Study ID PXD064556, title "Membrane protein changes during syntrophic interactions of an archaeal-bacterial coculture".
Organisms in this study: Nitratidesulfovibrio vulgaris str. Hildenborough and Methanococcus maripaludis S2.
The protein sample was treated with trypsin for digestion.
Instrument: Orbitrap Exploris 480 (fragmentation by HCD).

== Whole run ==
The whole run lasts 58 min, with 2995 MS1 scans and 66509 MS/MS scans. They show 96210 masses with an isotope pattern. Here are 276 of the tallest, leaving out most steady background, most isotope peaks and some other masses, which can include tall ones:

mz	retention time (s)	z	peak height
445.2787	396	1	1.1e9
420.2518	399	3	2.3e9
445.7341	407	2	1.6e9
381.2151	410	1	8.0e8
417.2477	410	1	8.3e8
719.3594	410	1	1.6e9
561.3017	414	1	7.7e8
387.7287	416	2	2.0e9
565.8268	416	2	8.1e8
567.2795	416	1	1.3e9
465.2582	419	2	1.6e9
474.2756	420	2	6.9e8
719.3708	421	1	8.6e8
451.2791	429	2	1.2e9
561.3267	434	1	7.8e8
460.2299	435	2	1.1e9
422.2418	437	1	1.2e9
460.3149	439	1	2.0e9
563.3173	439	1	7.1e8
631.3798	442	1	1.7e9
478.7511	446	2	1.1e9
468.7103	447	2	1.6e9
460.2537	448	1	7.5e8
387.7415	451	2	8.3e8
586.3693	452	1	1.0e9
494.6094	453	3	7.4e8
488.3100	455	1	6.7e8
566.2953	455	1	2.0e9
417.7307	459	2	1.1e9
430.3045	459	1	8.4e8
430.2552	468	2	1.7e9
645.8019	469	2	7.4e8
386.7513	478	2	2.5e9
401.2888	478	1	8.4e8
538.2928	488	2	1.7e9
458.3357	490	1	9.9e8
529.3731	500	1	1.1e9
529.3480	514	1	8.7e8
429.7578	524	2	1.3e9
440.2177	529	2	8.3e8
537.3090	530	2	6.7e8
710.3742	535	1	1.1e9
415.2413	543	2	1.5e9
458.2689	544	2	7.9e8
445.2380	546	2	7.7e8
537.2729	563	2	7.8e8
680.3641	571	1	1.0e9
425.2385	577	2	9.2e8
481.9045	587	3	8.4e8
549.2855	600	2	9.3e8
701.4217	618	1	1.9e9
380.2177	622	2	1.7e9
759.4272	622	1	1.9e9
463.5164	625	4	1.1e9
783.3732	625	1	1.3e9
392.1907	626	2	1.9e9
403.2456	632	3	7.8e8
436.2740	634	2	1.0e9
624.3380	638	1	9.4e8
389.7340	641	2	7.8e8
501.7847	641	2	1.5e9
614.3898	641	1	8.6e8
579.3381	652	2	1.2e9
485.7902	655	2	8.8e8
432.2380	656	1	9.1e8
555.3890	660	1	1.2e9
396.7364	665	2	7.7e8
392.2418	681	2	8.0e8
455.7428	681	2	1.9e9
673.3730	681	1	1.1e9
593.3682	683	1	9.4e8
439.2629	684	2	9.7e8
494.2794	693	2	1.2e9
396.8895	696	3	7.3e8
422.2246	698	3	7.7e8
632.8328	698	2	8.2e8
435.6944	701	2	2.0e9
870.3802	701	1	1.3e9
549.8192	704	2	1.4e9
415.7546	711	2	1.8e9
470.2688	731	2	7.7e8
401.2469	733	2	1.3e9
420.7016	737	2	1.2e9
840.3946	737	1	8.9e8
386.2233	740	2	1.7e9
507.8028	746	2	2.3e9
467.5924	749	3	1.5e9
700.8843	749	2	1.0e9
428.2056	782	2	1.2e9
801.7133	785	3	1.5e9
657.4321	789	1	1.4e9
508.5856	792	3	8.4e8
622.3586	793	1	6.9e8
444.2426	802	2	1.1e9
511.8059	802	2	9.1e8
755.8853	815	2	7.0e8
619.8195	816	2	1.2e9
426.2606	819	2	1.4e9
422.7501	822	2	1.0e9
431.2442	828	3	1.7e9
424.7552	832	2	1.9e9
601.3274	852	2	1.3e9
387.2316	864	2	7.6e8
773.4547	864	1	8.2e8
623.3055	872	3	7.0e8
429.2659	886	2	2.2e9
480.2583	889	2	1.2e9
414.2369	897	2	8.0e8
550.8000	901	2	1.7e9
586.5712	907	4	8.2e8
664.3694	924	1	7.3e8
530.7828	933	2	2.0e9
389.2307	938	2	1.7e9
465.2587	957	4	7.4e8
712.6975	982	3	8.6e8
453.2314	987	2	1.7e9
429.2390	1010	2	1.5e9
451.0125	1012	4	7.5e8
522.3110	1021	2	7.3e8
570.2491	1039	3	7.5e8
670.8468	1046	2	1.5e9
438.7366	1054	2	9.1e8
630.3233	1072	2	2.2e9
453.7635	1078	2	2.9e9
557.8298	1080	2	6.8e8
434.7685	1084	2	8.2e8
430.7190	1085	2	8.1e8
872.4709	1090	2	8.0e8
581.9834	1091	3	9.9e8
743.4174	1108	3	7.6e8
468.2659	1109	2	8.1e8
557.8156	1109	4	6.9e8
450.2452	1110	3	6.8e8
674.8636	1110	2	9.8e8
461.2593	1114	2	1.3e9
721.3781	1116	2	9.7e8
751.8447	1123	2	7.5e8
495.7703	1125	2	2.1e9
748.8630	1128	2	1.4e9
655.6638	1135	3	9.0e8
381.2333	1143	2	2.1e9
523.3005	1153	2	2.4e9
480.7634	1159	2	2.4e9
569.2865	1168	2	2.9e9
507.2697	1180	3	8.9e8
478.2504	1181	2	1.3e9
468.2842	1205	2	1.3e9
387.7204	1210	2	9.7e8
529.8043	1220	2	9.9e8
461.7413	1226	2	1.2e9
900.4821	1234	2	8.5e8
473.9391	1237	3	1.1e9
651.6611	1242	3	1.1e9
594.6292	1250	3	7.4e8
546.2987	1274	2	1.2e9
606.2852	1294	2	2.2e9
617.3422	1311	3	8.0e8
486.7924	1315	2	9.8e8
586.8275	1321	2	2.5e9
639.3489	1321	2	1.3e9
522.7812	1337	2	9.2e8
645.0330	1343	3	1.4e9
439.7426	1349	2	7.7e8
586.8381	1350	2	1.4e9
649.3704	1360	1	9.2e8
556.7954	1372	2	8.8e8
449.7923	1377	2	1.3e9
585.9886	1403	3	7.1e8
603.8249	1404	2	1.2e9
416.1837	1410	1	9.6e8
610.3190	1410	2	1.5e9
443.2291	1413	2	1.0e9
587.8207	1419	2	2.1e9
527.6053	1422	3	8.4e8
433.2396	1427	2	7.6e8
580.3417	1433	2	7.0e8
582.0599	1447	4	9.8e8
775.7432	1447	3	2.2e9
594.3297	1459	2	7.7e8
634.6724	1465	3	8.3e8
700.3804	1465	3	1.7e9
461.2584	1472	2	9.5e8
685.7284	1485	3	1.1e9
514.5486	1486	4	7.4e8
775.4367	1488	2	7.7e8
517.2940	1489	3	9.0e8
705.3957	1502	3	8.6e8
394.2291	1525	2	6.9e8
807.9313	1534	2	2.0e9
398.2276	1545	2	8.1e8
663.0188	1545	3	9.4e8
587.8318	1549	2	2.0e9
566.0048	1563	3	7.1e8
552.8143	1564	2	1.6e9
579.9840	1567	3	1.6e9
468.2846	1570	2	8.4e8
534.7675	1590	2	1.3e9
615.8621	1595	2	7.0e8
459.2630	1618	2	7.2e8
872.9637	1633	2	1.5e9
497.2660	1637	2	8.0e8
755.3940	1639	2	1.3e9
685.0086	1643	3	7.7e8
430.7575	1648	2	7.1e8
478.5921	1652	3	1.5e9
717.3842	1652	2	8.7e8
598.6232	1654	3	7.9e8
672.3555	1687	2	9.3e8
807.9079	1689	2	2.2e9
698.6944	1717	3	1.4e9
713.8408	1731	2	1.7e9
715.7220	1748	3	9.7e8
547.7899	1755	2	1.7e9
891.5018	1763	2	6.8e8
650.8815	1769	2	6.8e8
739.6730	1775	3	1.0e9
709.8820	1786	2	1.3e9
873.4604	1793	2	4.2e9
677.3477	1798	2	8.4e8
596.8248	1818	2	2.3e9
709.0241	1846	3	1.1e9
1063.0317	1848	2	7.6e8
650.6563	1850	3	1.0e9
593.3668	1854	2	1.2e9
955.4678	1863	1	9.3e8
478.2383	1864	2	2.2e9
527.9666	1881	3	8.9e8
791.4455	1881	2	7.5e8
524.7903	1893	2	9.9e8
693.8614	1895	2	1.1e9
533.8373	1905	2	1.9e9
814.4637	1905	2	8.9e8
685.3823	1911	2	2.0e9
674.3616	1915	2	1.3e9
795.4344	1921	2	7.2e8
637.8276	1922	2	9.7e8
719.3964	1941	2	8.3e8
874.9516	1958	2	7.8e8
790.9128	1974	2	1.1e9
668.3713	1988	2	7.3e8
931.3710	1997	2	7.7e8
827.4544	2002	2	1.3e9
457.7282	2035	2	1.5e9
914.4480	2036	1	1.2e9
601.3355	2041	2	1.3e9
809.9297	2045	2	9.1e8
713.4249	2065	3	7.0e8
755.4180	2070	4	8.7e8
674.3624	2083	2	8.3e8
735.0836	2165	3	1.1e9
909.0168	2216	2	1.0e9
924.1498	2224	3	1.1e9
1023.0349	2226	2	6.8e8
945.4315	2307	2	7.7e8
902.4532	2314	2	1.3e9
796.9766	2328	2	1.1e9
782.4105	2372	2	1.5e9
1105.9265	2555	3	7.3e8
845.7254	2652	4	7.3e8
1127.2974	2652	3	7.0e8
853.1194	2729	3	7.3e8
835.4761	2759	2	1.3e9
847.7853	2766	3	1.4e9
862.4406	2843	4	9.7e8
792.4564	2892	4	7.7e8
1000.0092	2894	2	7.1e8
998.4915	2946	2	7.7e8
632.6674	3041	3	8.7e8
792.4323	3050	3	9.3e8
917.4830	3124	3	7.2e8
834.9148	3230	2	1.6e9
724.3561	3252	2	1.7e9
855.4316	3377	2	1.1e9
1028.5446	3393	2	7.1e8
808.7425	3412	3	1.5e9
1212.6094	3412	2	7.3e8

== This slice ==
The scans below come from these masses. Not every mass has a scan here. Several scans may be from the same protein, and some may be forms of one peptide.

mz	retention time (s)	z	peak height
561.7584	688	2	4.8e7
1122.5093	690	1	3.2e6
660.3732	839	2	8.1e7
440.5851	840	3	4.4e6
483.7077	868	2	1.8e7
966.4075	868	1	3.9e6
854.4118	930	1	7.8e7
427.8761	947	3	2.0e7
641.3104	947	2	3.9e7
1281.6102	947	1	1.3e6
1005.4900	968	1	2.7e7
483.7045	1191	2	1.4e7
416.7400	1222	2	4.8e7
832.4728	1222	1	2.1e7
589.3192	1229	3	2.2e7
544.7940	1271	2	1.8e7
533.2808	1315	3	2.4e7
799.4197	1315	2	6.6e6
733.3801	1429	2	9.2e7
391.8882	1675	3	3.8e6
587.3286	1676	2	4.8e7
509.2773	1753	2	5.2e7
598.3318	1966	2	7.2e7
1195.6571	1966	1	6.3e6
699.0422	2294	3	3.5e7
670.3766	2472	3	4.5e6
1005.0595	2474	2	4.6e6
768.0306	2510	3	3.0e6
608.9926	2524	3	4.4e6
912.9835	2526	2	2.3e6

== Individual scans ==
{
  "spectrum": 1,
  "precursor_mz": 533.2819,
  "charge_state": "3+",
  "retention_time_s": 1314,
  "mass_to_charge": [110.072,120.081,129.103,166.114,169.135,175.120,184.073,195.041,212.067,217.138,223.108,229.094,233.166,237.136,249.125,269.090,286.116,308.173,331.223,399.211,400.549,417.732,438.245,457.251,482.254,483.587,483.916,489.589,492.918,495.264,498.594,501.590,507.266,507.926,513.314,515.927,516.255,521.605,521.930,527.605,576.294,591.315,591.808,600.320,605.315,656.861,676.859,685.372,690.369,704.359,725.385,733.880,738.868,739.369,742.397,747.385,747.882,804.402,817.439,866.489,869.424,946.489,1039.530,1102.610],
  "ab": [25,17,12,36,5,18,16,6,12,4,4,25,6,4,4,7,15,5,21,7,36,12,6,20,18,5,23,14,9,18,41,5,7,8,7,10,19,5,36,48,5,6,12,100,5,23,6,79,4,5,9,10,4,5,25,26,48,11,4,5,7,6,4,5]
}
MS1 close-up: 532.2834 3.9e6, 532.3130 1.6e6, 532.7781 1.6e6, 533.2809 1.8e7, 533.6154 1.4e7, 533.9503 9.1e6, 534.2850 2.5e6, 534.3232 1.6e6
Peptide: NNGLHVELQFDRR (0.99)
Identified fragments: 175.120 [y1]; 331.223 [y2]; 166.114 [y2^2]; 417.732 [y6^2]; 482.254 [y7^2]; 600.320 [y9^2]; 656.861 [y10^2]; 438.245 [y10^3]; 685.372 [y11^2]; 457.251 [y11^3]; 742.397 [y12^2]; 495.264 [y12^3]; 229.094 [b2]; 286.116 [b3]; 576.294 [y4-NH3]; 817.439 [y6-NH3]; 591.315 [y9-H2O^2]; 591.808 [y9-NH3^2]; 676.859 [y11-NH3^2]; 733.880 [y12-NH3^2]; 212.067 [b2-NH3]; 269.090 [b3-NH3]; 527.605 [precursor-NH3^3]; 237.136 [int(HV)]; 308.173 [int(GLH)]; 110.072 [H immonium]; 120.081 [F immonium]

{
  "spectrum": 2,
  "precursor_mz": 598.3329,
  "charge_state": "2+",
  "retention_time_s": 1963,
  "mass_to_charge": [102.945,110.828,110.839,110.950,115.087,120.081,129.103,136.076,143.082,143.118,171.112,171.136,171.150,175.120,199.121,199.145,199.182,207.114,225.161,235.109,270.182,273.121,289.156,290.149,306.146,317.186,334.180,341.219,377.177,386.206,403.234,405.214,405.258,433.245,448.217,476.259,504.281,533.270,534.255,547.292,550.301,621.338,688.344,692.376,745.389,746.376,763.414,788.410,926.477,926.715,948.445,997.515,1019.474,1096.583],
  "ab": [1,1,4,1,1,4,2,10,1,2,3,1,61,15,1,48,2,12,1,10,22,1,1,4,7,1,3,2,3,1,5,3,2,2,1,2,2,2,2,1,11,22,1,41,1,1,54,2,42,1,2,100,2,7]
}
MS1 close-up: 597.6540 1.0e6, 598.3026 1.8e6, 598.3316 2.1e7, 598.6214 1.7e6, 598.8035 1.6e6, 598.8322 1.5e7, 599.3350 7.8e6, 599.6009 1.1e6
Peptide: VVAYAAAFLDR (0.99)
Identified fragments: 175.120 [y1]; 290.149 [y2]; 403.234 [y3]; 550.301 [y4]; 621.338 [y5]; 692.376 [y6]; 763.414 [y7]; 926.477 [y8]; 997.515 [y9]; 1096.583 [y10]; 199.145 [b2]; 270.182 [b3]; 433.245 [b4]; 504.281 [b5]; 273.121 [y2-NH3]; 386.206 [y3-NH3]; 533.270 [y4-NH3]; 171.150 [a2]; 115.087 [int(AA-CO)]; 143.082 [int(AA)]; 143.118 [int(VA-CO)]; 171.112 [int(VA)]; 207.114 [int(AY-CO)]; 235.109 [int(AY)]; 306.146 [int(AYA)]; 334.180 [int(VAY)]; 405.214 [int(VAYA)]; 120.081 [F immonium]; 136.076 [Y immonium]

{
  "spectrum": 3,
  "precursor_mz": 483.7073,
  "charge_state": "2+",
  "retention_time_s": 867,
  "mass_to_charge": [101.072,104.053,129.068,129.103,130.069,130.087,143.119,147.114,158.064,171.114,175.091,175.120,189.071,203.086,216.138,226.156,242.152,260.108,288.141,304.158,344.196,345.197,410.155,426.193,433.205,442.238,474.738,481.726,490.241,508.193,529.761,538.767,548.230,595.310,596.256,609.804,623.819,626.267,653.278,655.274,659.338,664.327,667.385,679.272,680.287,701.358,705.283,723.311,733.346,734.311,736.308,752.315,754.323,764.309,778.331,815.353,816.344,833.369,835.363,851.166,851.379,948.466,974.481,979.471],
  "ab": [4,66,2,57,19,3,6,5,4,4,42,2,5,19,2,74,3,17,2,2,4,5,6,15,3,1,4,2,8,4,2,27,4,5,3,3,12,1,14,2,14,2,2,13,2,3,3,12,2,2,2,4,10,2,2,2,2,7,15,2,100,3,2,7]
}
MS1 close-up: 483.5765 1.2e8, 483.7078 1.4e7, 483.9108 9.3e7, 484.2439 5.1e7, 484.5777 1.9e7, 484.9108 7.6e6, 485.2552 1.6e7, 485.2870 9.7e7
Peptide: MGVMDEER (0.99)
Identified fragments: 175.120 [y1]; 304.158 [y2]; 433.205 [y3]; 548.230 [y4]; 679.272 [y5]; 778.331 [y6]; 835.363 [y7]; 189.071 [b2]; 288.141 [b3]; 104.053 [M immonium]

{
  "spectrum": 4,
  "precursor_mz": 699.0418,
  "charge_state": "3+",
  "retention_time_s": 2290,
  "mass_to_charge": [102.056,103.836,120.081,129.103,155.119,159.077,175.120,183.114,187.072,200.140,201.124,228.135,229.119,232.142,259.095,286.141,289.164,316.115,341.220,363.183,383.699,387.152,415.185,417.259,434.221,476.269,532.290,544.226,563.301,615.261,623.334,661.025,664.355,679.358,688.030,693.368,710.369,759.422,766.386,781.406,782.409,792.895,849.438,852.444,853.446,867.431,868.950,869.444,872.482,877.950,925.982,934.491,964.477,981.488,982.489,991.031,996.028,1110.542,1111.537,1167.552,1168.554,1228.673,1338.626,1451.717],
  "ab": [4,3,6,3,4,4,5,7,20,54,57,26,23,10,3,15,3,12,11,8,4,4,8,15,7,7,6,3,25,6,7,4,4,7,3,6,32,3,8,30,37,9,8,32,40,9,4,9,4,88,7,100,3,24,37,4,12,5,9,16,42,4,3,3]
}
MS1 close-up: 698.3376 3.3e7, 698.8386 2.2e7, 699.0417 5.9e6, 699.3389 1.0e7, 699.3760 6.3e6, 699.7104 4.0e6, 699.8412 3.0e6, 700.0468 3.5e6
Peptide: NLLGLFRGDLETSFDKGGR (0.99)
Identified fragments: 175.120 [y1]; 232.142 [y2]; 289.164 [y3]; 417.259 [y4]; 532.290 [y5]; 679.358 [y6]; 766.386 [y7]; 383.699 [y7^2]; 867.431 [y8]; 434.221 [y8^2]; 792.895 [y14^2]; 849.438 [y15^2]; 877.950 [y16^2]; 934.491 [y17^2]; 623.334 [y17^3]; 991.031 [y18^2]; 661.025 [y18^3]; 228.135 [b2]; 341.220 [b3]; 1228.673 [b11]; 782.409 [b14^2]; 868.950 [y16-H2O^2]; 925.982 [y17-NH3^2]; 200.140 [a2]; 693.368 [precursor-NH3^3]; 102.056 [E immonium]; 120.081 [F immonium]
Probable co-eluting peptide: DLGEEAAFSLMGR [z=2] - 229.119 [b2]; 286.141 [b3]; 363.183 [y3]; 415.185 [b4]; 476.269 [y4]; 544.226 [b5]; 563.301 [y5]; 615.261 [b6]; 710.369 [y6]; 781.406 [y7]; 852.444 [y8]; 981.488 [y9]; 1167.552 [y11]

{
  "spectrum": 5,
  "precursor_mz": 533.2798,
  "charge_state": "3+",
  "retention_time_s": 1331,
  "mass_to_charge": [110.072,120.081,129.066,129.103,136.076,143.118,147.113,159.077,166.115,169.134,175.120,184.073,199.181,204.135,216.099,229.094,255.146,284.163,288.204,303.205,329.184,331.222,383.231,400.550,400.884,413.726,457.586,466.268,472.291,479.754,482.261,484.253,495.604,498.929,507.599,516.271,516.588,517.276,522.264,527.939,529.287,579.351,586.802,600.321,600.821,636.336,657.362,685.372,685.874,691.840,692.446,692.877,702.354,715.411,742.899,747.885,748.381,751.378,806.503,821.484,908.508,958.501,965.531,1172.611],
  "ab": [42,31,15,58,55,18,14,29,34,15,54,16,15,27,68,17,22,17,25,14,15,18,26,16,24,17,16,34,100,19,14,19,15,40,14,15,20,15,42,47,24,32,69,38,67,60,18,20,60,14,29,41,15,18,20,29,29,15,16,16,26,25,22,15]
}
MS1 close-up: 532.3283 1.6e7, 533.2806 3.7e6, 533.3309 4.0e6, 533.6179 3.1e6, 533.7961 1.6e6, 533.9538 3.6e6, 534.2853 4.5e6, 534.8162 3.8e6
Same precursor as scan 1 and at about the same time. Recurring here: scan 1's b2, y1, y2, y2^2, y7^2, y9^2 and y11^2.
Peptide: NNGLHVELQFDRR (0.90)
Identified fragments: 175.120 [y1]; 331.222 [y2]; 166.115 [y2^2]; 482.261 [y7^2]; 600.321 [y9^2]; 685.372 [y11^2]; 229.094 [b2]; 110.072 [H immonium]; 120.081 [F immonium]

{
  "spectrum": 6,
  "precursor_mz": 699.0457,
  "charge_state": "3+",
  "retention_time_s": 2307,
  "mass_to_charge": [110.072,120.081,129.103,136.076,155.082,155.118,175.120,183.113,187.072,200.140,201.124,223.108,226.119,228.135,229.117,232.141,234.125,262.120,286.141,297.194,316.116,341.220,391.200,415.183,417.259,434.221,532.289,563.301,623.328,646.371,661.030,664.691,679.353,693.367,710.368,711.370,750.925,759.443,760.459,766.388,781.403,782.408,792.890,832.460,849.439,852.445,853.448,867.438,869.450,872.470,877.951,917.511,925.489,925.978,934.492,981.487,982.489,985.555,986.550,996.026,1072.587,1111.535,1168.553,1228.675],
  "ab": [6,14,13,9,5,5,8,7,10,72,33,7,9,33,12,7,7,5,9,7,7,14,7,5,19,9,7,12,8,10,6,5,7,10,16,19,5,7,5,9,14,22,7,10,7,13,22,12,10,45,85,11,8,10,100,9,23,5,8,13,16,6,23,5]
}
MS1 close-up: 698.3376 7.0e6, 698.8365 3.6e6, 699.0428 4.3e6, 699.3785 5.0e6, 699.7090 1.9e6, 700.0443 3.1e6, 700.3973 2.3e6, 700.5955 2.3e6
Same precursor as scan 4 and at about the same time. Recurring here: that scan's y7, y8, y8^2, y14^2, y15^2, y16^2, y17^2 and y17^3.
Peptide: NLLGLFRGDLETSFDKGGR (0.90)
Identified fragments: 175.120 [y1]; 232.141 [y2]; 417.259 [y4]; 532.289 [y5]; 679.353 [y6]; 766.388 [y7]; 867.438 [y8]; 434.221 [y8^2]; 792.890 [y14^2]; 849.439 [y15^2]; 877.951 [y16^2]; 934.492 [y17^2]; 623.328 [y17^3]; 228.135 [b2]; 341.220 [b3]; 986.550 [b9]; 1228.675 [b11]; 925.489 [y17-H2O^2]; 925.978 [y17-NH3^2]; 200.140 [a2]; 693.367 [precursor-NH3^3]; 391.200 [int(FDK)]; 120.081 [F immonium]
Probable co-eluting peptide: DLGEEAAFSLMGR [z=2] - 229.117 [b2]; 286.141 [b3]; 415.183 [b4]; 563.301 [y5]; 710.368 [y6]; 781.403 [y7]; 852.445 [y8]; 981.487 [y9]

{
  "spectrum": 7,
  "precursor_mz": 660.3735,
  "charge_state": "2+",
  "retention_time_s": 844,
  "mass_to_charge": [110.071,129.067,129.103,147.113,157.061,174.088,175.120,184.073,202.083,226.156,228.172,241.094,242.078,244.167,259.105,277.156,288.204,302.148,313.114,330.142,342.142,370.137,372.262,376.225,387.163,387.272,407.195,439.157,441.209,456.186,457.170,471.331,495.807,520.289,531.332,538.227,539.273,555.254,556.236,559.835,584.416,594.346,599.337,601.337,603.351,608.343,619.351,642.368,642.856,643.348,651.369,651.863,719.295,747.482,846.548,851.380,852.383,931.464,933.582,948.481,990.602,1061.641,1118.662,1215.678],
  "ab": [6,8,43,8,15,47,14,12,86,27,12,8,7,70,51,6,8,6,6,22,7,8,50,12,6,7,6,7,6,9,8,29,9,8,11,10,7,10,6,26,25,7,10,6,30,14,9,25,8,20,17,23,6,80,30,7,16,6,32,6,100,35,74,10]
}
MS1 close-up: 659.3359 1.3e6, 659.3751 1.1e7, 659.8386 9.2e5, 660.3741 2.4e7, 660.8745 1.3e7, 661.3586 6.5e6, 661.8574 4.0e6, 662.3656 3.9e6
Peptide: NSGAGSVYIVKPK (0.99)
Identified fragments: 147.113 [y1]; 244.167 [y2]; 372.262 [y3]; 471.331 [y4]; 584.416 [y5]; 747.482 [y6]; 846.548 [y7]; 933.582 [y8]; 990.602 [y9]; 495.807 [y9^2]; 1061.641 [y10]; 1118.662 [y11]; 559.835 [y11^2]; 603.351 [y12^2]; 202.083 [b2]; 259.105 [b3]; 330.142 [b4]; 387.163 [b5]; 948.481 [b10]; 129.103 [y1-H2O]; 226.156 [y2-H2O]; 594.346 [y12-H2O^2]; 184.073 [b2-H2O]; 241.094 [b3-H2O]; 242.078 [b3-NH3]; 313.114 [b4-NH3]; 370.137 [b5-NH3]; 456.186 [b6-H2O]; 457.170 [b6-NH3]; 555.254 [b7-H2O]; 556.236 [b7-NH3]; 931.464 [b10-NH3]; 174.088 [a2]; 302.148 [a4]; 651.369 [precursor-H2O^2]; 651.863 [precursor-NH3^2]; 129.067 [int(GA)]; 228.172 [int(VK)]; 277.156 [int(YI)]; 376.225 [int(VYI)]; 407.195 [int(GSVY)]

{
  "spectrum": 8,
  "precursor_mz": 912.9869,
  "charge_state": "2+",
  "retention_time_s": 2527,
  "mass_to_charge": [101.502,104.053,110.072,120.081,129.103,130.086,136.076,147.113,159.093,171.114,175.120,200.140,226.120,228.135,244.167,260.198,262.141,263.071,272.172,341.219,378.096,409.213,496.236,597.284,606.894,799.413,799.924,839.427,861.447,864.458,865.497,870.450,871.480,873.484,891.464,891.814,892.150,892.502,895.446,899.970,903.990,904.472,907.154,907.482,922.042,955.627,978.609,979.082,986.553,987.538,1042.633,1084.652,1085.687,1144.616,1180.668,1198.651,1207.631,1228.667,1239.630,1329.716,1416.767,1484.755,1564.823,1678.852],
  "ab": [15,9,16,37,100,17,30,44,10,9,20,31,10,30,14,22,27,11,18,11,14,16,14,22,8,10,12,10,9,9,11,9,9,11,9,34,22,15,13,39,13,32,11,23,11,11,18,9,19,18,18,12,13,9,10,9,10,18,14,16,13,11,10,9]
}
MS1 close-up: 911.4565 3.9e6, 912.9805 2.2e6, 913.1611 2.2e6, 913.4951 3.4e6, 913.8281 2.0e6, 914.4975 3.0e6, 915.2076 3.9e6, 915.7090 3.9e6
Compared with scan 4, this peptide measures about 270.14 Da lighter. The peaks in common include scan 4's b2, b3 and b11. Shifted by that mass: that scan's y4 to 147.113 (y1 here), y5 to 262.141 (y2 here), y6 to 409.213 (y3 here), y7 to 496.236 (y4 here), y8 to 597.284 (y5 here).
Peptide: NLLGLFRGDLETSFDK (0.99)
Identified fragments: 147.113 [y1]; 262.141 [y2]; 409.213 [y3]; 496.236 [y4]; 597.284 [y5]; 839.427 [y7]; 1484.755 [y13]; 799.413 [y14^2]; 228.135 [b2]; 341.219 [b3]; 986.553 [b9]; 1228.667 [b11]; 1329.716 [b12]; 1416.767 [b13]; 1678.852 [b15]; 129.103 [y1-H2O]; 130.086 [y1-NH3]; 200.140 [a2]; 903.990 [precursor-H2O^2]; 904.472 [precursor-NH3^2]; 120.081 [F immonium]

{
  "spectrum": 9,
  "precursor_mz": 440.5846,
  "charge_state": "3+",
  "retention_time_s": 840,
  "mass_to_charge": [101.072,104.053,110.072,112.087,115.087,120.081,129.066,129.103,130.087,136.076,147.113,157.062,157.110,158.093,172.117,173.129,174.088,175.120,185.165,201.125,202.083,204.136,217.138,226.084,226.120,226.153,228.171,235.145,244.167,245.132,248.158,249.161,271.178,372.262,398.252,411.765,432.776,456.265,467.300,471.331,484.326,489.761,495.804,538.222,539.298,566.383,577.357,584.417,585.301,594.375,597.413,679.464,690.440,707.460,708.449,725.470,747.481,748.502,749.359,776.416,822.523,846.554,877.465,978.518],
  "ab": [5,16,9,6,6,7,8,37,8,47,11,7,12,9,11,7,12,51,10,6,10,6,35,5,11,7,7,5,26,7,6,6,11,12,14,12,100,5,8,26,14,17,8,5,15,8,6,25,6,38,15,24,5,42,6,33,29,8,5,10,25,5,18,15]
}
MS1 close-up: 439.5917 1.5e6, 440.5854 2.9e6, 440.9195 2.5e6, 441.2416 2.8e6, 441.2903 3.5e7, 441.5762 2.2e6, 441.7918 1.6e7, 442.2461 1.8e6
The same neutral mass as scan 7, in a different charge state and at about the same time. Shared peaks include that scan's y1, y2, y3, y4, y5, y6, y7 and y9^2.
Peptide: NSGAGSVYIVKPK (0.99)
Identified fragments: 147.113 [y1]; 244.167 [y2]; 372.262 [y3]; 471.331 [y4]; 584.417 [y5]; 747.481 [y6]; 846.554 [y7]; 495.804 [y9^2]; 202.083 [b2]; 129.103 [y1-H2O]; 130.087 [y1-NH3]; 174.088 [a2]; 136.076 [Y immonium]
Probable co-eluting peptide: RQLPVLR [z=2] - 175.120 [y1]; 398.252 [b3]; 484.326 [y4]; 594.375 [b5]; 597.413 [y5]; 707.460 [b6]; 725.470 [y6]

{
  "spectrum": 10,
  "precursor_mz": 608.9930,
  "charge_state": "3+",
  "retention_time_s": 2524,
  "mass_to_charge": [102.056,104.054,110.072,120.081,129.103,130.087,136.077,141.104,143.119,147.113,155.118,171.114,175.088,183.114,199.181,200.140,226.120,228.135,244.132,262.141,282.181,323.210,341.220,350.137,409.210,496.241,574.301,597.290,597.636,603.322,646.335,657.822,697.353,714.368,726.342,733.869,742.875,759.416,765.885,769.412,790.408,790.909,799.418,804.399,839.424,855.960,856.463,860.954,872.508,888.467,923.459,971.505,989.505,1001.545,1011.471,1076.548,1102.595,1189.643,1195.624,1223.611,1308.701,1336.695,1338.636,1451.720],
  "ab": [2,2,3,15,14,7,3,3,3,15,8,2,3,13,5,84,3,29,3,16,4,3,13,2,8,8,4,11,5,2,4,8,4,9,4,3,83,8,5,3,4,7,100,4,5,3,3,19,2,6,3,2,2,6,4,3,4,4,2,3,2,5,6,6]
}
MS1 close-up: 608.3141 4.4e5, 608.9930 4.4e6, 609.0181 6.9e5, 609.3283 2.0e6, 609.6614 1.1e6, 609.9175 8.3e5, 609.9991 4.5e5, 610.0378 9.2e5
The same neutral mass as scan 8, in a different charge state and at about the same time. Recurring here: scan 8's b3, y1, y2, y3, y4, y5, y7 and y14^2.
Peptide: NLLGLFRGDLETSFDK (0.99)
Identified fragments: 147.113 [y1]; 262.141 [y2]; 409.210 [y3]; 496.241 [y4]; 597.290 [y5]; 839.424 [y7]; 1011.471 [y9]; 657.822 [y11^2]; 714.368 [y12^2]; 742.875 [y13^2]; 799.418 [y14^2]; 855.960 [y15^2]; 228.135 [b2]; 341.220 [b3]; 129.103 [y1-H2O]; 130.087 [y1-NH3]; 244.132 [y2-H2O]; 733.869 [y13-H2O^2]; 790.408 [y14-H2O^2]; 790.909 [y14-NH3^2]; 323.210 [b3-H2O]; 200.140 [a2]; 143.119 [int(LG-CO)]; 171.114 [int(LG)]; 350.137 [int(SFD)]; 102.056 [E immonium]; 120.081 [F immonium]; 856.463 [y15^2+i]

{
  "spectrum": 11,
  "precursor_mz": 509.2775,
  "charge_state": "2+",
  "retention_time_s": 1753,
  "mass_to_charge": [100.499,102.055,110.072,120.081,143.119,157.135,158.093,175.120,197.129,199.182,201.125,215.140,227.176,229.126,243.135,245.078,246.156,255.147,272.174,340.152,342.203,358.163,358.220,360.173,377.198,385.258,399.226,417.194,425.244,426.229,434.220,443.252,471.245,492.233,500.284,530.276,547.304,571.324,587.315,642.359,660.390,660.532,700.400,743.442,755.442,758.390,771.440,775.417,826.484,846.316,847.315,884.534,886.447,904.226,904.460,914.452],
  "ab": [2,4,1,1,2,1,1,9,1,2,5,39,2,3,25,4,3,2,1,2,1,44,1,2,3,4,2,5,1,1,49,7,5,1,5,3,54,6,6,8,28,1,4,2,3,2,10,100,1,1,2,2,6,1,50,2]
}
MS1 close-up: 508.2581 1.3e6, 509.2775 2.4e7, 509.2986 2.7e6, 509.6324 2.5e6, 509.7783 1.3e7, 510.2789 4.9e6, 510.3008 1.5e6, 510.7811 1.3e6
Peptide: IEDILGMAR (0.99)
Identified fragments: 175.120 [y1]; 246.156 [y2]; 377.198 [y3]; 434.220 [y4]; 547.304 [y5]; 660.390 [y6]; 775.417 [y7]; 904.460 [y8]; 243.135 [b2]; 358.163 [b3]; 471.245 [b4]; 158.093 [y1-NH3]; 360.173 [y3-NH3]; 417.194 [y4-NH3]; 530.276 [y5-NH3]; 758.390 [y7-NH3]; 886.447 [y8-H2O]; 340.152 [b3-H2O]; 215.140 [a2]; 443.252 [a4]; 199.182 [int(IL-CO)]; 227.176 [int(IL)]; 245.078 [int(ED)]; 342.203 [int(DIL)]; 399.226 [int(DILG)]; 102.055 [E immonium]

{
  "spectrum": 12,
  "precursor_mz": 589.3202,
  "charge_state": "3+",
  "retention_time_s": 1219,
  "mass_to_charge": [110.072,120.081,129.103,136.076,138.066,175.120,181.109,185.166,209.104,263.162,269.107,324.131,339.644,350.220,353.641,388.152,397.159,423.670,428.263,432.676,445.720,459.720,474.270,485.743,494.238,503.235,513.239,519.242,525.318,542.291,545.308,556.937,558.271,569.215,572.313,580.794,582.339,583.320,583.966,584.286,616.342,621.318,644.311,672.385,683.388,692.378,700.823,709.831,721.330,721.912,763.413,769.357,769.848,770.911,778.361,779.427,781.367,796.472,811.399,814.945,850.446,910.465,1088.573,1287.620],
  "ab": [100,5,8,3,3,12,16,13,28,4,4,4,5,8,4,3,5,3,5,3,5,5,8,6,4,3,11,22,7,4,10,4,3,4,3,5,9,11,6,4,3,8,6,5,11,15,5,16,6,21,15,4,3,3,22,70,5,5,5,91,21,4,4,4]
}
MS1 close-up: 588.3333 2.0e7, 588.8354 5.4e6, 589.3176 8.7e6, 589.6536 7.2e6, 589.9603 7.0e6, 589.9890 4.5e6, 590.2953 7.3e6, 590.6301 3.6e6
Peptide: HADVVRYELTGPPVGR (0.99)
Identified fragments: 175.120 [y1]; 428.263 [y4]; 525.318 [y5]; 263.162 [y5^2]; 582.339 [y6]; 683.388 [y7]; 796.472 [y8]; 1088.573 [y10]; 672.385 [y12^2]; 721.912 [y13^2]; 779.427 [y14^2]; 814.945 [y15^2]; 209.104 [b2]; 324.131 [b3]; 485.743 [b8^2]; 542.291 [b9^2]; 621.318 [b11^2]; 770.911 [y14-NH3^2]; 181.109 [a2]; 583.320 [precursor-H2O^3]; 110.072 [H immonium]; 136.076 [Y immonium]
Probable co-eluting peptide: VIHMNEGHSAFAGLER [z=3] - 350.220 [b3]; 474.270 [y4]; 545.308 [y5]; 692.378 [y6]; 763.413 [y7]; 781.367 [b7]; 850.446 [y8]; 1287.620 [y12]

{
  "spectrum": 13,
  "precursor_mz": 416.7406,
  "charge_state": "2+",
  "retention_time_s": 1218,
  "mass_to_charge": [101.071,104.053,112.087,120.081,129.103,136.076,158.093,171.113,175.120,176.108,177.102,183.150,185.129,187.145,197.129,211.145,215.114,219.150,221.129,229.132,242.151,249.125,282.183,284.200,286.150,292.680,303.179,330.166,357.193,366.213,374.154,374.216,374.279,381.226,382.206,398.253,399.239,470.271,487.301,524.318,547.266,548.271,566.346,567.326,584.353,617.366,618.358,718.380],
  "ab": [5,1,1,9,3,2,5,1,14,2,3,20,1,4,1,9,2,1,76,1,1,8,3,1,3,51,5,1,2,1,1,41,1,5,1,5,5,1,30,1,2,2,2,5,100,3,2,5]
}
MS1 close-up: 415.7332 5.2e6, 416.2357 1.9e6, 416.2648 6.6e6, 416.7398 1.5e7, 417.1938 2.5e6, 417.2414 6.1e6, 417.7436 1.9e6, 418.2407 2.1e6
Peptide: TFPLAGAR (0.99)
Identified fragments: 175.120 [y1]; 303.179 [y3]; 374.216 [y4]; 487.301 [y5]; 584.353 [y6]; 292.680 [y6^2]; 366.213 [y7^2]; 249.125 [b2]; 158.093 [y1-NH3]; 229.132 [y2-NH3]; 286.150 [y3-NH3]; 357.193 [y4-NH3]; 470.271 [y5-NH3]; 567.326 [y6-NH3]; 221.129 [a2]; 183.150 [int(PL-CO)]; 185.129 [int(LA)]; 211.145 [int(PL)]; 242.151 [int(LAG)]; 282.183 [int(PLA)]; 112.087 [R-NH3 immonium]; 120.081 [F immonium]

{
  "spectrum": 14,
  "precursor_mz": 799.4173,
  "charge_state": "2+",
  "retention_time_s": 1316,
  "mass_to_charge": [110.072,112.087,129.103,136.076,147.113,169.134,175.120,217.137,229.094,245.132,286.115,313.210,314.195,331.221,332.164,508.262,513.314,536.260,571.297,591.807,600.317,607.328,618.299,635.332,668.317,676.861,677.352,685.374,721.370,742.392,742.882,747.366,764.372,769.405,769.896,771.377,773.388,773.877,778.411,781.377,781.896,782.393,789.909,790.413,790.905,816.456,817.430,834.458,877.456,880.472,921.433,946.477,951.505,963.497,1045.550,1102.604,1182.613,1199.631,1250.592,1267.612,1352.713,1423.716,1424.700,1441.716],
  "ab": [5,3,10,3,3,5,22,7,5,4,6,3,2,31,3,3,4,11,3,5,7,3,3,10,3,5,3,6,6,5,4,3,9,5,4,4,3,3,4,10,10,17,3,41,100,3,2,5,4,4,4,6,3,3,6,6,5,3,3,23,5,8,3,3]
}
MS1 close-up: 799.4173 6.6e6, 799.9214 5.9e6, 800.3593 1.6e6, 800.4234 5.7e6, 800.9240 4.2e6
The same neutral mass as scan 5, at another charge and at about the same time. Recurring here: that scan's b2, y1, y2, y9^2 and y11^2.
Peptide: NNGLHVELQFDRR (0.99)
Identified fragments: 175.120 [y1]; 331.221 [y2]; 721.370 [y5]; 834.458 [y6]; 963.497 [y7]; 1199.631 [y9]; 600.317 [y9^2]; 685.374 [y11^2]; 742.392 [y12^2]; 229.094 [b2]; 286.115 [b3]; 536.260 [b5]; 635.332 [b6]; 764.372 [b7]; 877.456 [b8]; 1267.612 [b11]; 1423.716 [b12]; 313.210 [y2-H2O]; 314.195 [y2-NH3]; 816.456 [y6-H2O]; 817.430 [y6-NH3]; 946.477 [y7-NH3]; 1045.550 [y8-NH3]; 1182.613 [y9-NH3]; 591.807 [y9-NH3^2]; 1352.713 [y11-NH3]; 676.861 [y11-NH3^2]; 618.299 [b6-NH3]; 1250.592 [b11-NH3]; 508.262 [a5]; 790.413 [precursor-H2O^2]; 790.905 [precursor-NH3^2]; 110.072 [H immonium]; 112.087 [R-NH3 immonium]

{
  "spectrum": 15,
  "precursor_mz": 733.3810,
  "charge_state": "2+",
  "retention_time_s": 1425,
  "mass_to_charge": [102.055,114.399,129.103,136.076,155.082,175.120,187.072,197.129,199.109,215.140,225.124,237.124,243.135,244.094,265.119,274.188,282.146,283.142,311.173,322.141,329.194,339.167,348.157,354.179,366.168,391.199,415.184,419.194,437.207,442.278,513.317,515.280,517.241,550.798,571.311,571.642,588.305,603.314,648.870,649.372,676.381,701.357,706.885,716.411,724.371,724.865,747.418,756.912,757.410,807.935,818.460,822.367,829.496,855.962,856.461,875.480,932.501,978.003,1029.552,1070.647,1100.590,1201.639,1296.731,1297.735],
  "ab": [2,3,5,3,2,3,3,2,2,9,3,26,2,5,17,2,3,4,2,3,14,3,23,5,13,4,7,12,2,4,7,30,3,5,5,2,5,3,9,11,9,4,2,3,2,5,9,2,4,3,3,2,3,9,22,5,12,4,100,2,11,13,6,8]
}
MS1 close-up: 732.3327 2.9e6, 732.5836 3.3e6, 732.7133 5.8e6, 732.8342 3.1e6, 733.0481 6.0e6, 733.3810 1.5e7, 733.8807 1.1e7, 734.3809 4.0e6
Peptide: TYTAPGGAAYALPGR (0.99)
Identified fragments: 175.120 [y1]; 329.194 [y3]; 442.278 [y4]; 513.317 [y5]; 676.381 [y6]; 747.418 [y7]; 818.460 [y8]; 875.480 [y9]; 932.501 [y10]; 1029.552 [y11]; 515.280 [y11^2]; 1100.590 [y12]; 550.798 [y12^2]; 1201.639 [y13]; 265.119 [b2]; 366.168 [b3]; 437.207 [b4]; 348.157 [b3-H2O]; 419.194 [b4-H2O]; 237.124 [a2]; 724.371 [precursor-H2O^2]; 724.865 [precursor-NH3^2]; 155.082 [int(PG)]; 283.142 [int(APGG)]; 354.179 [int(PGGAA)]; 517.241 [int(PGGAAY)]; 136.076 [Y immonium]

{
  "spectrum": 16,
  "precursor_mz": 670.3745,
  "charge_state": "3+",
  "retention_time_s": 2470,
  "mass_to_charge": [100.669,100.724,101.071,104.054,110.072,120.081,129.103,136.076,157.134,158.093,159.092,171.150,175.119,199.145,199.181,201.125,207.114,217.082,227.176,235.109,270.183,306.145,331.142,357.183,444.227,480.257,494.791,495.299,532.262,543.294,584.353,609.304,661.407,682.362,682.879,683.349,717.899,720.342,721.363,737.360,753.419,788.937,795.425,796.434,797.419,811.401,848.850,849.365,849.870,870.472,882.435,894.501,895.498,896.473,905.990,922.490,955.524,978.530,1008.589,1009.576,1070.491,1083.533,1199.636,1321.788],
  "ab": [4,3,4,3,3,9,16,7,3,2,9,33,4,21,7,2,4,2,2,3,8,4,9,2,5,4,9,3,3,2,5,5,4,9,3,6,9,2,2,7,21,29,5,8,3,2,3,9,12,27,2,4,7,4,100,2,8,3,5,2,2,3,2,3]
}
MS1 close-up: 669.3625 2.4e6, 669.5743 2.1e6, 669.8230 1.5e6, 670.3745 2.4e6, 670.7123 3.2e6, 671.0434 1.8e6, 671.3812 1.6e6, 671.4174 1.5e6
Compared with scan 2, the neutral mass is about 813.45 Da heavier. Recurring here: scan 2's b2, b3 and y1.
Peptide: VVAYAAAFLDRTFPLAGAR (0.99)
Identified fragments: 175.119 [y1]; 584.353 [y6]; 494.791 [y9^2]; 717.899 [y13^2]; 753.419 [y14^2]; 788.937 [y15^2]; 870.472 [y16^2]; 905.990 [y17^2]; 955.524 [y18^2]; 199.145 [b2]; 270.183 [b3]; 158.093 [y1-NH3]; 543.294 [y10-H2O^2]; 171.150 [a2]; 207.114 [int(AY-CO)]; 235.109 [int(AY)]; 306.145 [int(AYA)]; 120.081 [F immonium]; 136.076 [Y immonium]
Probable co-eluting peptide: SGWLVIGSLDYK [z=2] - 331.142 [b3]; 444.227 [b4]; 795.425 [y7]; 894.501 [y8]

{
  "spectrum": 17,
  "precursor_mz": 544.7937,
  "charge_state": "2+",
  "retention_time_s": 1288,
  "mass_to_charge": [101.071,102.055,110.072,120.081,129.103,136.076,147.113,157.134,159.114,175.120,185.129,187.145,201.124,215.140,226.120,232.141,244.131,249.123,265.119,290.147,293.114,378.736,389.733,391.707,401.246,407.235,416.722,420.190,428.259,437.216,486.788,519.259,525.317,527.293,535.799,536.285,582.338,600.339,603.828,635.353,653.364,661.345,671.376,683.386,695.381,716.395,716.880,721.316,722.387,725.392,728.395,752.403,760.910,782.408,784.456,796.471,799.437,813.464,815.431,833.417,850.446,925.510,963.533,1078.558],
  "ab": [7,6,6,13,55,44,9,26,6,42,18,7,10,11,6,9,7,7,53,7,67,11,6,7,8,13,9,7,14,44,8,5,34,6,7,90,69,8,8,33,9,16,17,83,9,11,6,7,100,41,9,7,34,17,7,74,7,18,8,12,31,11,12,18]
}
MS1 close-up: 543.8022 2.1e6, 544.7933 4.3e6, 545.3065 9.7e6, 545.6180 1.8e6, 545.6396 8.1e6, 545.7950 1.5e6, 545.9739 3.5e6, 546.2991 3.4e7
Relative to scan 12, this peptide measures about 677.37 Da lighter. Recurring here: scan 12's y1, y4, y5, y6, y7 and y8.
Peptide: YELTGPPVGR (0.99)
Identified fragments: 175.120 [y1]; 232.141 [y2]; 428.259 [y4]; 525.317 [y5]; 582.338 [y6]; 683.386 [y7]; 796.471 [y8]; 925.510 [y9]; 293.114 [b2]; 389.733 [y8-H2O^2]; 265.119 [a2]; 536.285 [precursor-NH3^2]; 187.145 [int(LT-CO)]; 215.140 [int(LT)]; 102.055 [E immonium]; 136.076 [Y immonium]
Probable co-eluting peptide: LAKDKDIQSVVFDR [z=3] - 185.129 [b2]; 290.147 [y2]; 437.216 [y3]; 635.353 [y5]; 671.376 [b6]; 722.387 [y6]; 784.456 [b7]; 850.446 [y7]; 963.533 [y8]; 1078.558 [y9]

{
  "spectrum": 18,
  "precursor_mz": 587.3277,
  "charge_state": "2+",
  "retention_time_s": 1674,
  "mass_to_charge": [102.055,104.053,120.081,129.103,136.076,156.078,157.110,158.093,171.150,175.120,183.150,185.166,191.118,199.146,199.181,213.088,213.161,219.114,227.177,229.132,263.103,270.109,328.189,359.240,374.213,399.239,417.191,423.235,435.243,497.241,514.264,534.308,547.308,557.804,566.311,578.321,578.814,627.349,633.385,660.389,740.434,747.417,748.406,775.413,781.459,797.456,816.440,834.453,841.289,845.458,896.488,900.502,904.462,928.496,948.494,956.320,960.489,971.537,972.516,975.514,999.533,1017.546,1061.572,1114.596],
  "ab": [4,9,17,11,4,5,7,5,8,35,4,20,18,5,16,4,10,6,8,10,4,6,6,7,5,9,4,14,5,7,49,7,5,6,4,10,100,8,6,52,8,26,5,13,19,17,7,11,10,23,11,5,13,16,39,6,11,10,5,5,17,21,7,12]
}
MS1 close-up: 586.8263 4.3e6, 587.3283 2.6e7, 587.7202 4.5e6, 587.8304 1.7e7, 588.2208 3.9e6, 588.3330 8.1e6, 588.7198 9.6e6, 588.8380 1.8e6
Relative to scan 11, the neutral mass is about 156.10 Da heavier. Shared peaks include that scan's y1, y5, y6, y7 and y8. Shifted by that mass: scan 11's b2 to 399.239 (b3 here), b3 to 514.264 (b4 here), b4 to 627.349 (b5 here).
Peptide: RIEDILGMAR (0.99)
Identified fragments: 175.120 [y1]; 547.308 [y5]; 660.389 [y6]; 775.413 [y7]; 904.462 [y8]; 1017.546 [y9]; 399.239 [b3]; 514.264 [b4]; 627.349 [b5]; 740.434 [b6]; 797.456 [b7]; 928.496 [b8]; 999.533 [b9]; 157.110 [y1-H2O]; 158.093 [y1-NH3]; 229.132 [y2-NH3]; 417.191 [y4-NH3]; 497.241 [b4-NH3]; 900.502 [a8]; 971.537 [a9]; 578.321 [precursor-H2O^2]; 578.814 [precursor-NH3^2]; 199.181 [int(IL-CO)]; 227.177 [int(IL)]; 102.055 [E immonium]; 104.053 [M immonium]

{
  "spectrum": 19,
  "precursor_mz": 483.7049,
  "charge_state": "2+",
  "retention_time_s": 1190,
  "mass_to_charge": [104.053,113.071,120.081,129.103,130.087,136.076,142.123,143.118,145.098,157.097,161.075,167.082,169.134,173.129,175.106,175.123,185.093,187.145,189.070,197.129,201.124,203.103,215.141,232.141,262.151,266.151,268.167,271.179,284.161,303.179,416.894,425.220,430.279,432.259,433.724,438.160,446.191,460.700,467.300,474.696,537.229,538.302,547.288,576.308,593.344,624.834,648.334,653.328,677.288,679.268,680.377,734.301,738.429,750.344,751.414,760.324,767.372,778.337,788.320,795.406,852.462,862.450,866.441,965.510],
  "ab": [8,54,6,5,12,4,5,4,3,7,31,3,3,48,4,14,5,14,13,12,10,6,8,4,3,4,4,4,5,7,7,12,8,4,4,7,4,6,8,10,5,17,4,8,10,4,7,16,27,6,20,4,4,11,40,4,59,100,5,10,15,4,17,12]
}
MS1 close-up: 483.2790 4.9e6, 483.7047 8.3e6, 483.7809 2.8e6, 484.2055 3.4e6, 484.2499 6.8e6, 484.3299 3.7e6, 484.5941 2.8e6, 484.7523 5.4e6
The same precursor as scan 3, but 5 min later. Recurring here: scan 3's b2, y5 and y6.
Peptide: MGVMDEER (0.65); or other (0.35)
Identified fragments: 679.268 [y5]; 778.337 [y6]; 189.070 [b2]; 760.324 [y6-H2O]; 161.075 [a2]; 474.696 [precursor-H2O^2]; 104.053 [M immonium]
Probable co-eluting peptide: TTPSVVAFTDKER [z=3] - 203.103 [b2]; 432.259 [y3]; 648.334 [y5]; 866.441 [y7]; 965.510 [y8]

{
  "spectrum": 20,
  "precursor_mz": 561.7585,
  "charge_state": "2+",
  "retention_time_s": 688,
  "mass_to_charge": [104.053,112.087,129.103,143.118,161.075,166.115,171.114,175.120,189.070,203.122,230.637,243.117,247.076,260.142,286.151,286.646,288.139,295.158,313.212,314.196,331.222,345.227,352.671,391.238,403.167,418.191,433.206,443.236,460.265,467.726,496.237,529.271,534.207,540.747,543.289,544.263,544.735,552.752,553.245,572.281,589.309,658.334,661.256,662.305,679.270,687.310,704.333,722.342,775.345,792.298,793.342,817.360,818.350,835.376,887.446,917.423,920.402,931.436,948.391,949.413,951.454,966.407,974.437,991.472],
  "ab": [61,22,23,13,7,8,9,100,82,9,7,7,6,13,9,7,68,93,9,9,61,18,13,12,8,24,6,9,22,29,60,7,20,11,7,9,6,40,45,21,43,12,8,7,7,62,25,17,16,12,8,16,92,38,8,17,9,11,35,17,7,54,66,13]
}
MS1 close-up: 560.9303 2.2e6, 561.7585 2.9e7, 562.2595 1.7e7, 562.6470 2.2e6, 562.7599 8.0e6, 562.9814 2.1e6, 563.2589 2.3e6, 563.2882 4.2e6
Compared with scan 3, the neutral mass is about 156.10 Da heavier. The peaks in common include scan 3's b2, b3 and y1. Shifted by that mass: that scan's y2 to 460.265 (y3 here), y3 to 589.309 (y4 here), y4 to 704.333 (y5 here), y5 to 835.376 (y6 here), y7 to 991.472 (y8 here).
Peptide: MGVMDEERR (0.99)
Identified fragments: 175.120 [y1]; 331.222 [y2]; 460.265 [y3]; 589.309 [y4]; 295.158 [y4^2]; 704.333 [y5]; 352.671 [y5^2]; 835.376 [y6]; 418.191 [y6^2]; 467.726 [y7^2]; 991.472 [y8]; 496.237 [y8^2]; 189.070 [b2]; 288.139 [b3]; 534.207 [b5]; 792.298 [b7]; 948.391 [b8]; 313.212 [y2-H2O]; 314.196 [y2-NH3]; 443.236 [y3-NH3]; 572.281 [y4-NH3]; 286.151 [y4-H2O^2]; 286.646 [y4-NH3^2]; 687.310 [y5-NH3]; 817.360 [y6-H2O]; 818.350 [y6-NH3]; 917.423 [y7-NH3]; 974.437 [y8-NH3]; 161.075 [a2]; 260.142 [a3]; 920.402 [a8]; 552.752 [precursor-H2O^2]; 553.245 [precursor-NH3^2]; 247.076 [int(MD)]; 403.167 [int(GVMD)]; 104.053 [M immonium]; 112.087 [R-NH3 immonium]

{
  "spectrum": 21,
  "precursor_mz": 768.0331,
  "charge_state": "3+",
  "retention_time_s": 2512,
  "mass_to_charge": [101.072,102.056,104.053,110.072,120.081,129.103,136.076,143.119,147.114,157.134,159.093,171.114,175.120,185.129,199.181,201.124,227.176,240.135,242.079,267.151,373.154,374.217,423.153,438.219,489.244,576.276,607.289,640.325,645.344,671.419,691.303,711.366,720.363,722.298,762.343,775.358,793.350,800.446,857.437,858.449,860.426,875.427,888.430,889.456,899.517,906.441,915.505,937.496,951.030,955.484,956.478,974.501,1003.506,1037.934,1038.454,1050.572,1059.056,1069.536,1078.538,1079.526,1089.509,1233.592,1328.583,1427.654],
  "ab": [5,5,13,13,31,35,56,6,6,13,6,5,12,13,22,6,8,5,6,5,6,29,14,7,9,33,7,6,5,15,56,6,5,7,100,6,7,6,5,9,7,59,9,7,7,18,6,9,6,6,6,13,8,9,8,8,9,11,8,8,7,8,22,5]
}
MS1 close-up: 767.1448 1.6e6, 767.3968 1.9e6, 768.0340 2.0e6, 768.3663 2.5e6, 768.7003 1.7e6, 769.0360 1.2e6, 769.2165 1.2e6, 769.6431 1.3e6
Peptide: WGSLYDALYGSDVIADSDGAAR (0.99)
Identified fragments: 175.120 [y1]; 374.217 [y4]; 489.244 [y5]; 576.276 [y6]; 691.303 [y7]; 762.343 [y8]; 875.427 [y9]; 438.219 [y9^2]; 974.501 [y10]; 607.289 [b5]; 793.350 [b7]; 906.441 [b8]; 1328.583 [b12]; 1427.654 [b13]; 956.478 [y10-H2O]; 888.430 [b8-H2O]; 157.134 [int(AL-CO)]; 185.129 [int(AL)]; 201.124 [int(SL)]; 423.153 [int(YGSD)]; 136.076 [Y immonium]; 159.093 [W immonium]

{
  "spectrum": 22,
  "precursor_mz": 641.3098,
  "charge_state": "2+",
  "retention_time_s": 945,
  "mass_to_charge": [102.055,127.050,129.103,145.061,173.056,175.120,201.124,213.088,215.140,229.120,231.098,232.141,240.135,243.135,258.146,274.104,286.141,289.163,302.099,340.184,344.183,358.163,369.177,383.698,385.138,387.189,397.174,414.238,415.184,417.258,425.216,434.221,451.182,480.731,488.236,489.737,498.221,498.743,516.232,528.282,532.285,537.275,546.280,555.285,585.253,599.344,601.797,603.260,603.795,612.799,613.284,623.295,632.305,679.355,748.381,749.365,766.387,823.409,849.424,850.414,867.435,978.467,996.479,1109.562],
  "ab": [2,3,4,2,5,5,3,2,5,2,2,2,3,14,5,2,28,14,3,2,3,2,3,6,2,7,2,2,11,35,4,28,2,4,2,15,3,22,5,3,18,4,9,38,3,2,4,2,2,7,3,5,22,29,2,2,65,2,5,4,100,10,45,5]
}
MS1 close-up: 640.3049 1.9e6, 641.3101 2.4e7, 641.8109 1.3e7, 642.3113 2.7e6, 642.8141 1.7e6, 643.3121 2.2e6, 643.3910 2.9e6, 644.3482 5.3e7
Relative to scan 4, this peptide measures about 813.50 Da lighter. Shared peaks include that scan's y3, y4, y5, y6, y7, y7^2, y8 and y8^2. Shifted by that mass: that scan's b11 to 415.184 (b4 here).
Peptide: GDLETSFDKGGR (0.99)
Identified fragments: 175.120 [y1]; 232.141 [y2]; 289.163 [y3]; 417.258 [y4]; 532.285 [y5]; 679.355 [y6]; 340.184 [y6^2]; 766.387 [y7]; 383.698 [y7^2]; 867.435 [y8]; 434.221 [y8^2]; 996.479 [y9]; 498.743 [y9^2]; 1109.562 [y10]; 555.285 [y10^2]; 612.799 [y11^2]; 173.056 [b2]; 286.141 [b3]; 415.184 [b4]; 516.232 [b5]; 603.260 [b6]; 748.381 [y7-H2O]; 749.365 [y7-NH3]; 849.424 [y8-H2O]; 850.414 [y8-NH3]; 425.216 [y8-H2O^2]; 978.467 [y9-H2O]; 489.737 [y9-H2O^2]; 546.280 [y10-H2O^2]; 603.795 [y11-H2O^2]; 397.174 [b4-H2O]; 498.221 [b5-H2O]; 585.253 [b6-H2O]; 145.061 [a2]; 258.146 [a3]; 387.189 [a4]; 488.236 [a5]; 632.305 [precursor-H2O^2]; 201.124 [int(DL-CO)]; 213.088 [int(ET-H2O)]; 215.140 [int(LE-CO)]; 229.120 [int(DL)]; 231.098 [int(ET)]; 243.135 [int(LE)]; 344.183 [int(LET)]; 358.163 [int(DLE)]; 451.182 [int(TSFD)]; 102.055 [E immonium]

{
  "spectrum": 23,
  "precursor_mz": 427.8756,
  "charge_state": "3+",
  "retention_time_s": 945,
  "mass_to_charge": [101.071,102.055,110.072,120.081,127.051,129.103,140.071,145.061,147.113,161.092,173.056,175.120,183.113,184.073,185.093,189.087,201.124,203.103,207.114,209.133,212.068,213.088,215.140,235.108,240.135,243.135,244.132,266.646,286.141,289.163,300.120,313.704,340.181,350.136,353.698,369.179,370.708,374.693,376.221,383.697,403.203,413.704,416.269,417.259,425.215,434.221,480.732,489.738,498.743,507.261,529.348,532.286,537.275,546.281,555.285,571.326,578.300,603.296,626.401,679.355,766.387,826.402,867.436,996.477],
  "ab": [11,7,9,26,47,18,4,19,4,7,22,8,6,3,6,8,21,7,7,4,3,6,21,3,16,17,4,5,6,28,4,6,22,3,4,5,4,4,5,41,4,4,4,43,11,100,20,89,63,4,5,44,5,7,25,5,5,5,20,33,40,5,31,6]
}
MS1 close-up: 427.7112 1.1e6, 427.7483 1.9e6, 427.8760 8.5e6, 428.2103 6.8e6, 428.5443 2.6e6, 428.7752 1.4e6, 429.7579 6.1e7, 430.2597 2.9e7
The same neutral mass as scan 22, in a different charge state and at about the same time. The peaks in common include scan 22's y6^2, y7, y7^2, y8, y8^2, y9, y9^2 and y10^2.
Peptide: GDLETSFDKGGR (0.99)
Identified fragments: 175.120 [y1]; 289.163 [y3]; 417.259 [y4]; 209.133 [y4^2]; 532.286 [y5]; 266.646 [y5^2]; 679.355 [y6]; 340.181 [y6^2]; 766.387 [y7]; 383.697 [y7^2]; 867.436 [y8]; 434.221 [y8^2]; 996.477 [y9]; 498.743 [y9^2]; 555.285 [y10^2]; 173.056 [b2]; 286.141 [b3]; 374.693 [y7-H2O^2]; 425.215 [y8-H2O^2]; 489.738 [y9-H2O^2]; 546.281 [y10-H2O^2]; 145.061 [a2]; 161.092 [int(TS-CO)]; 189.087 [int(TS)]; 207.114 [int(SF-CO)]; 215.140 [int(LE-CO)]; 235.108 [int(SF)]; 243.135 [int(LE)]; 244.132 [int(DK)]; 350.136 [int(SFD)]; 102.055 [E immonium]; 120.081 [F immonium]

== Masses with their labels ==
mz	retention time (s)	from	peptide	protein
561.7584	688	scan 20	MGVMDEERR	glcB
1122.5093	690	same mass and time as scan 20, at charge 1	MGVMDEERR	glcB
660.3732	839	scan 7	NSGAGSVYIVKPK	glcB
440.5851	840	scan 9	NSGAGSVYIVKPK	glcB
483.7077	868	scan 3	MGVMDEER	glcB
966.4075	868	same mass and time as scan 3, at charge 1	MGVMDEER	glcB
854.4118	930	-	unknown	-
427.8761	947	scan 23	GDLETSFDKGGR	glcB
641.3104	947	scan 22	GDLETSFDKGGR	glcB
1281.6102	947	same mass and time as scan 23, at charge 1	GDLETSFDKGGR	glcB
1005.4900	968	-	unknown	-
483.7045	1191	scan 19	MGVMDEER (uncertain)	glcB, if the peptide is right
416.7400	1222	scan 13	TFPLAGAR	glcB
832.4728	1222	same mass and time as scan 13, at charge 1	TFPLAGAR	glcB
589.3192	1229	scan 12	HADVVRYELTGPPVGR	glcB
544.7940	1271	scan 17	YELTGPPVGR	glcB
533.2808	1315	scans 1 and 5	NNGLHVELQFDRR	glcB
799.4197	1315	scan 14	NNGLHVELQFDRR	glcB
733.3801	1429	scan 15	TYTAPGGAAYALPGR	glcB
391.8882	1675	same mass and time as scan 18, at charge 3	RIEDILGMAR	glcB
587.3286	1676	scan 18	RIEDILGMAR	glcB
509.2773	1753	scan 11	IEDILGMAR	glcB
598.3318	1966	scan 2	VVAYAAAFLDR	glcB
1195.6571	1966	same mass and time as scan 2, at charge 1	VVAYAAAFLDR	glcB
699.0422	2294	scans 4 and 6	NLLGLFRGDLETSFDKGGR	glcB
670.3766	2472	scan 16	VVAYAAAFLDRTFPLAGAR	glcB
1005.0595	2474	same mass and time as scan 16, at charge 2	VVAYAAAFLDRTFPLAGAR	glcB
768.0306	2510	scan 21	WGSLYDALYGSDVIADSDGAAR	glcB
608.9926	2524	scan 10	NLLGLFRGDLETSFDK	glcB
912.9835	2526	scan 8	NLLGLFRGDLETSFDK	glcB

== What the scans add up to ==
- Scans 1, 2, 3, 4, 5, 6, 7, 8, 9, 10, 11, 12, 13, 14, 15, 16, 17, 18, 20, 21, 22 and 23: 16 peptides of Malate synthase G (glcB, Q72E78, Nitratidesulfovibrio vulgaris). These scans cover residues 135-156, 168-202, 238-250, 294-312, 323-337, 388-400, 416-425 and 430-438 of its 729 residues. Scan 19 may belong here too.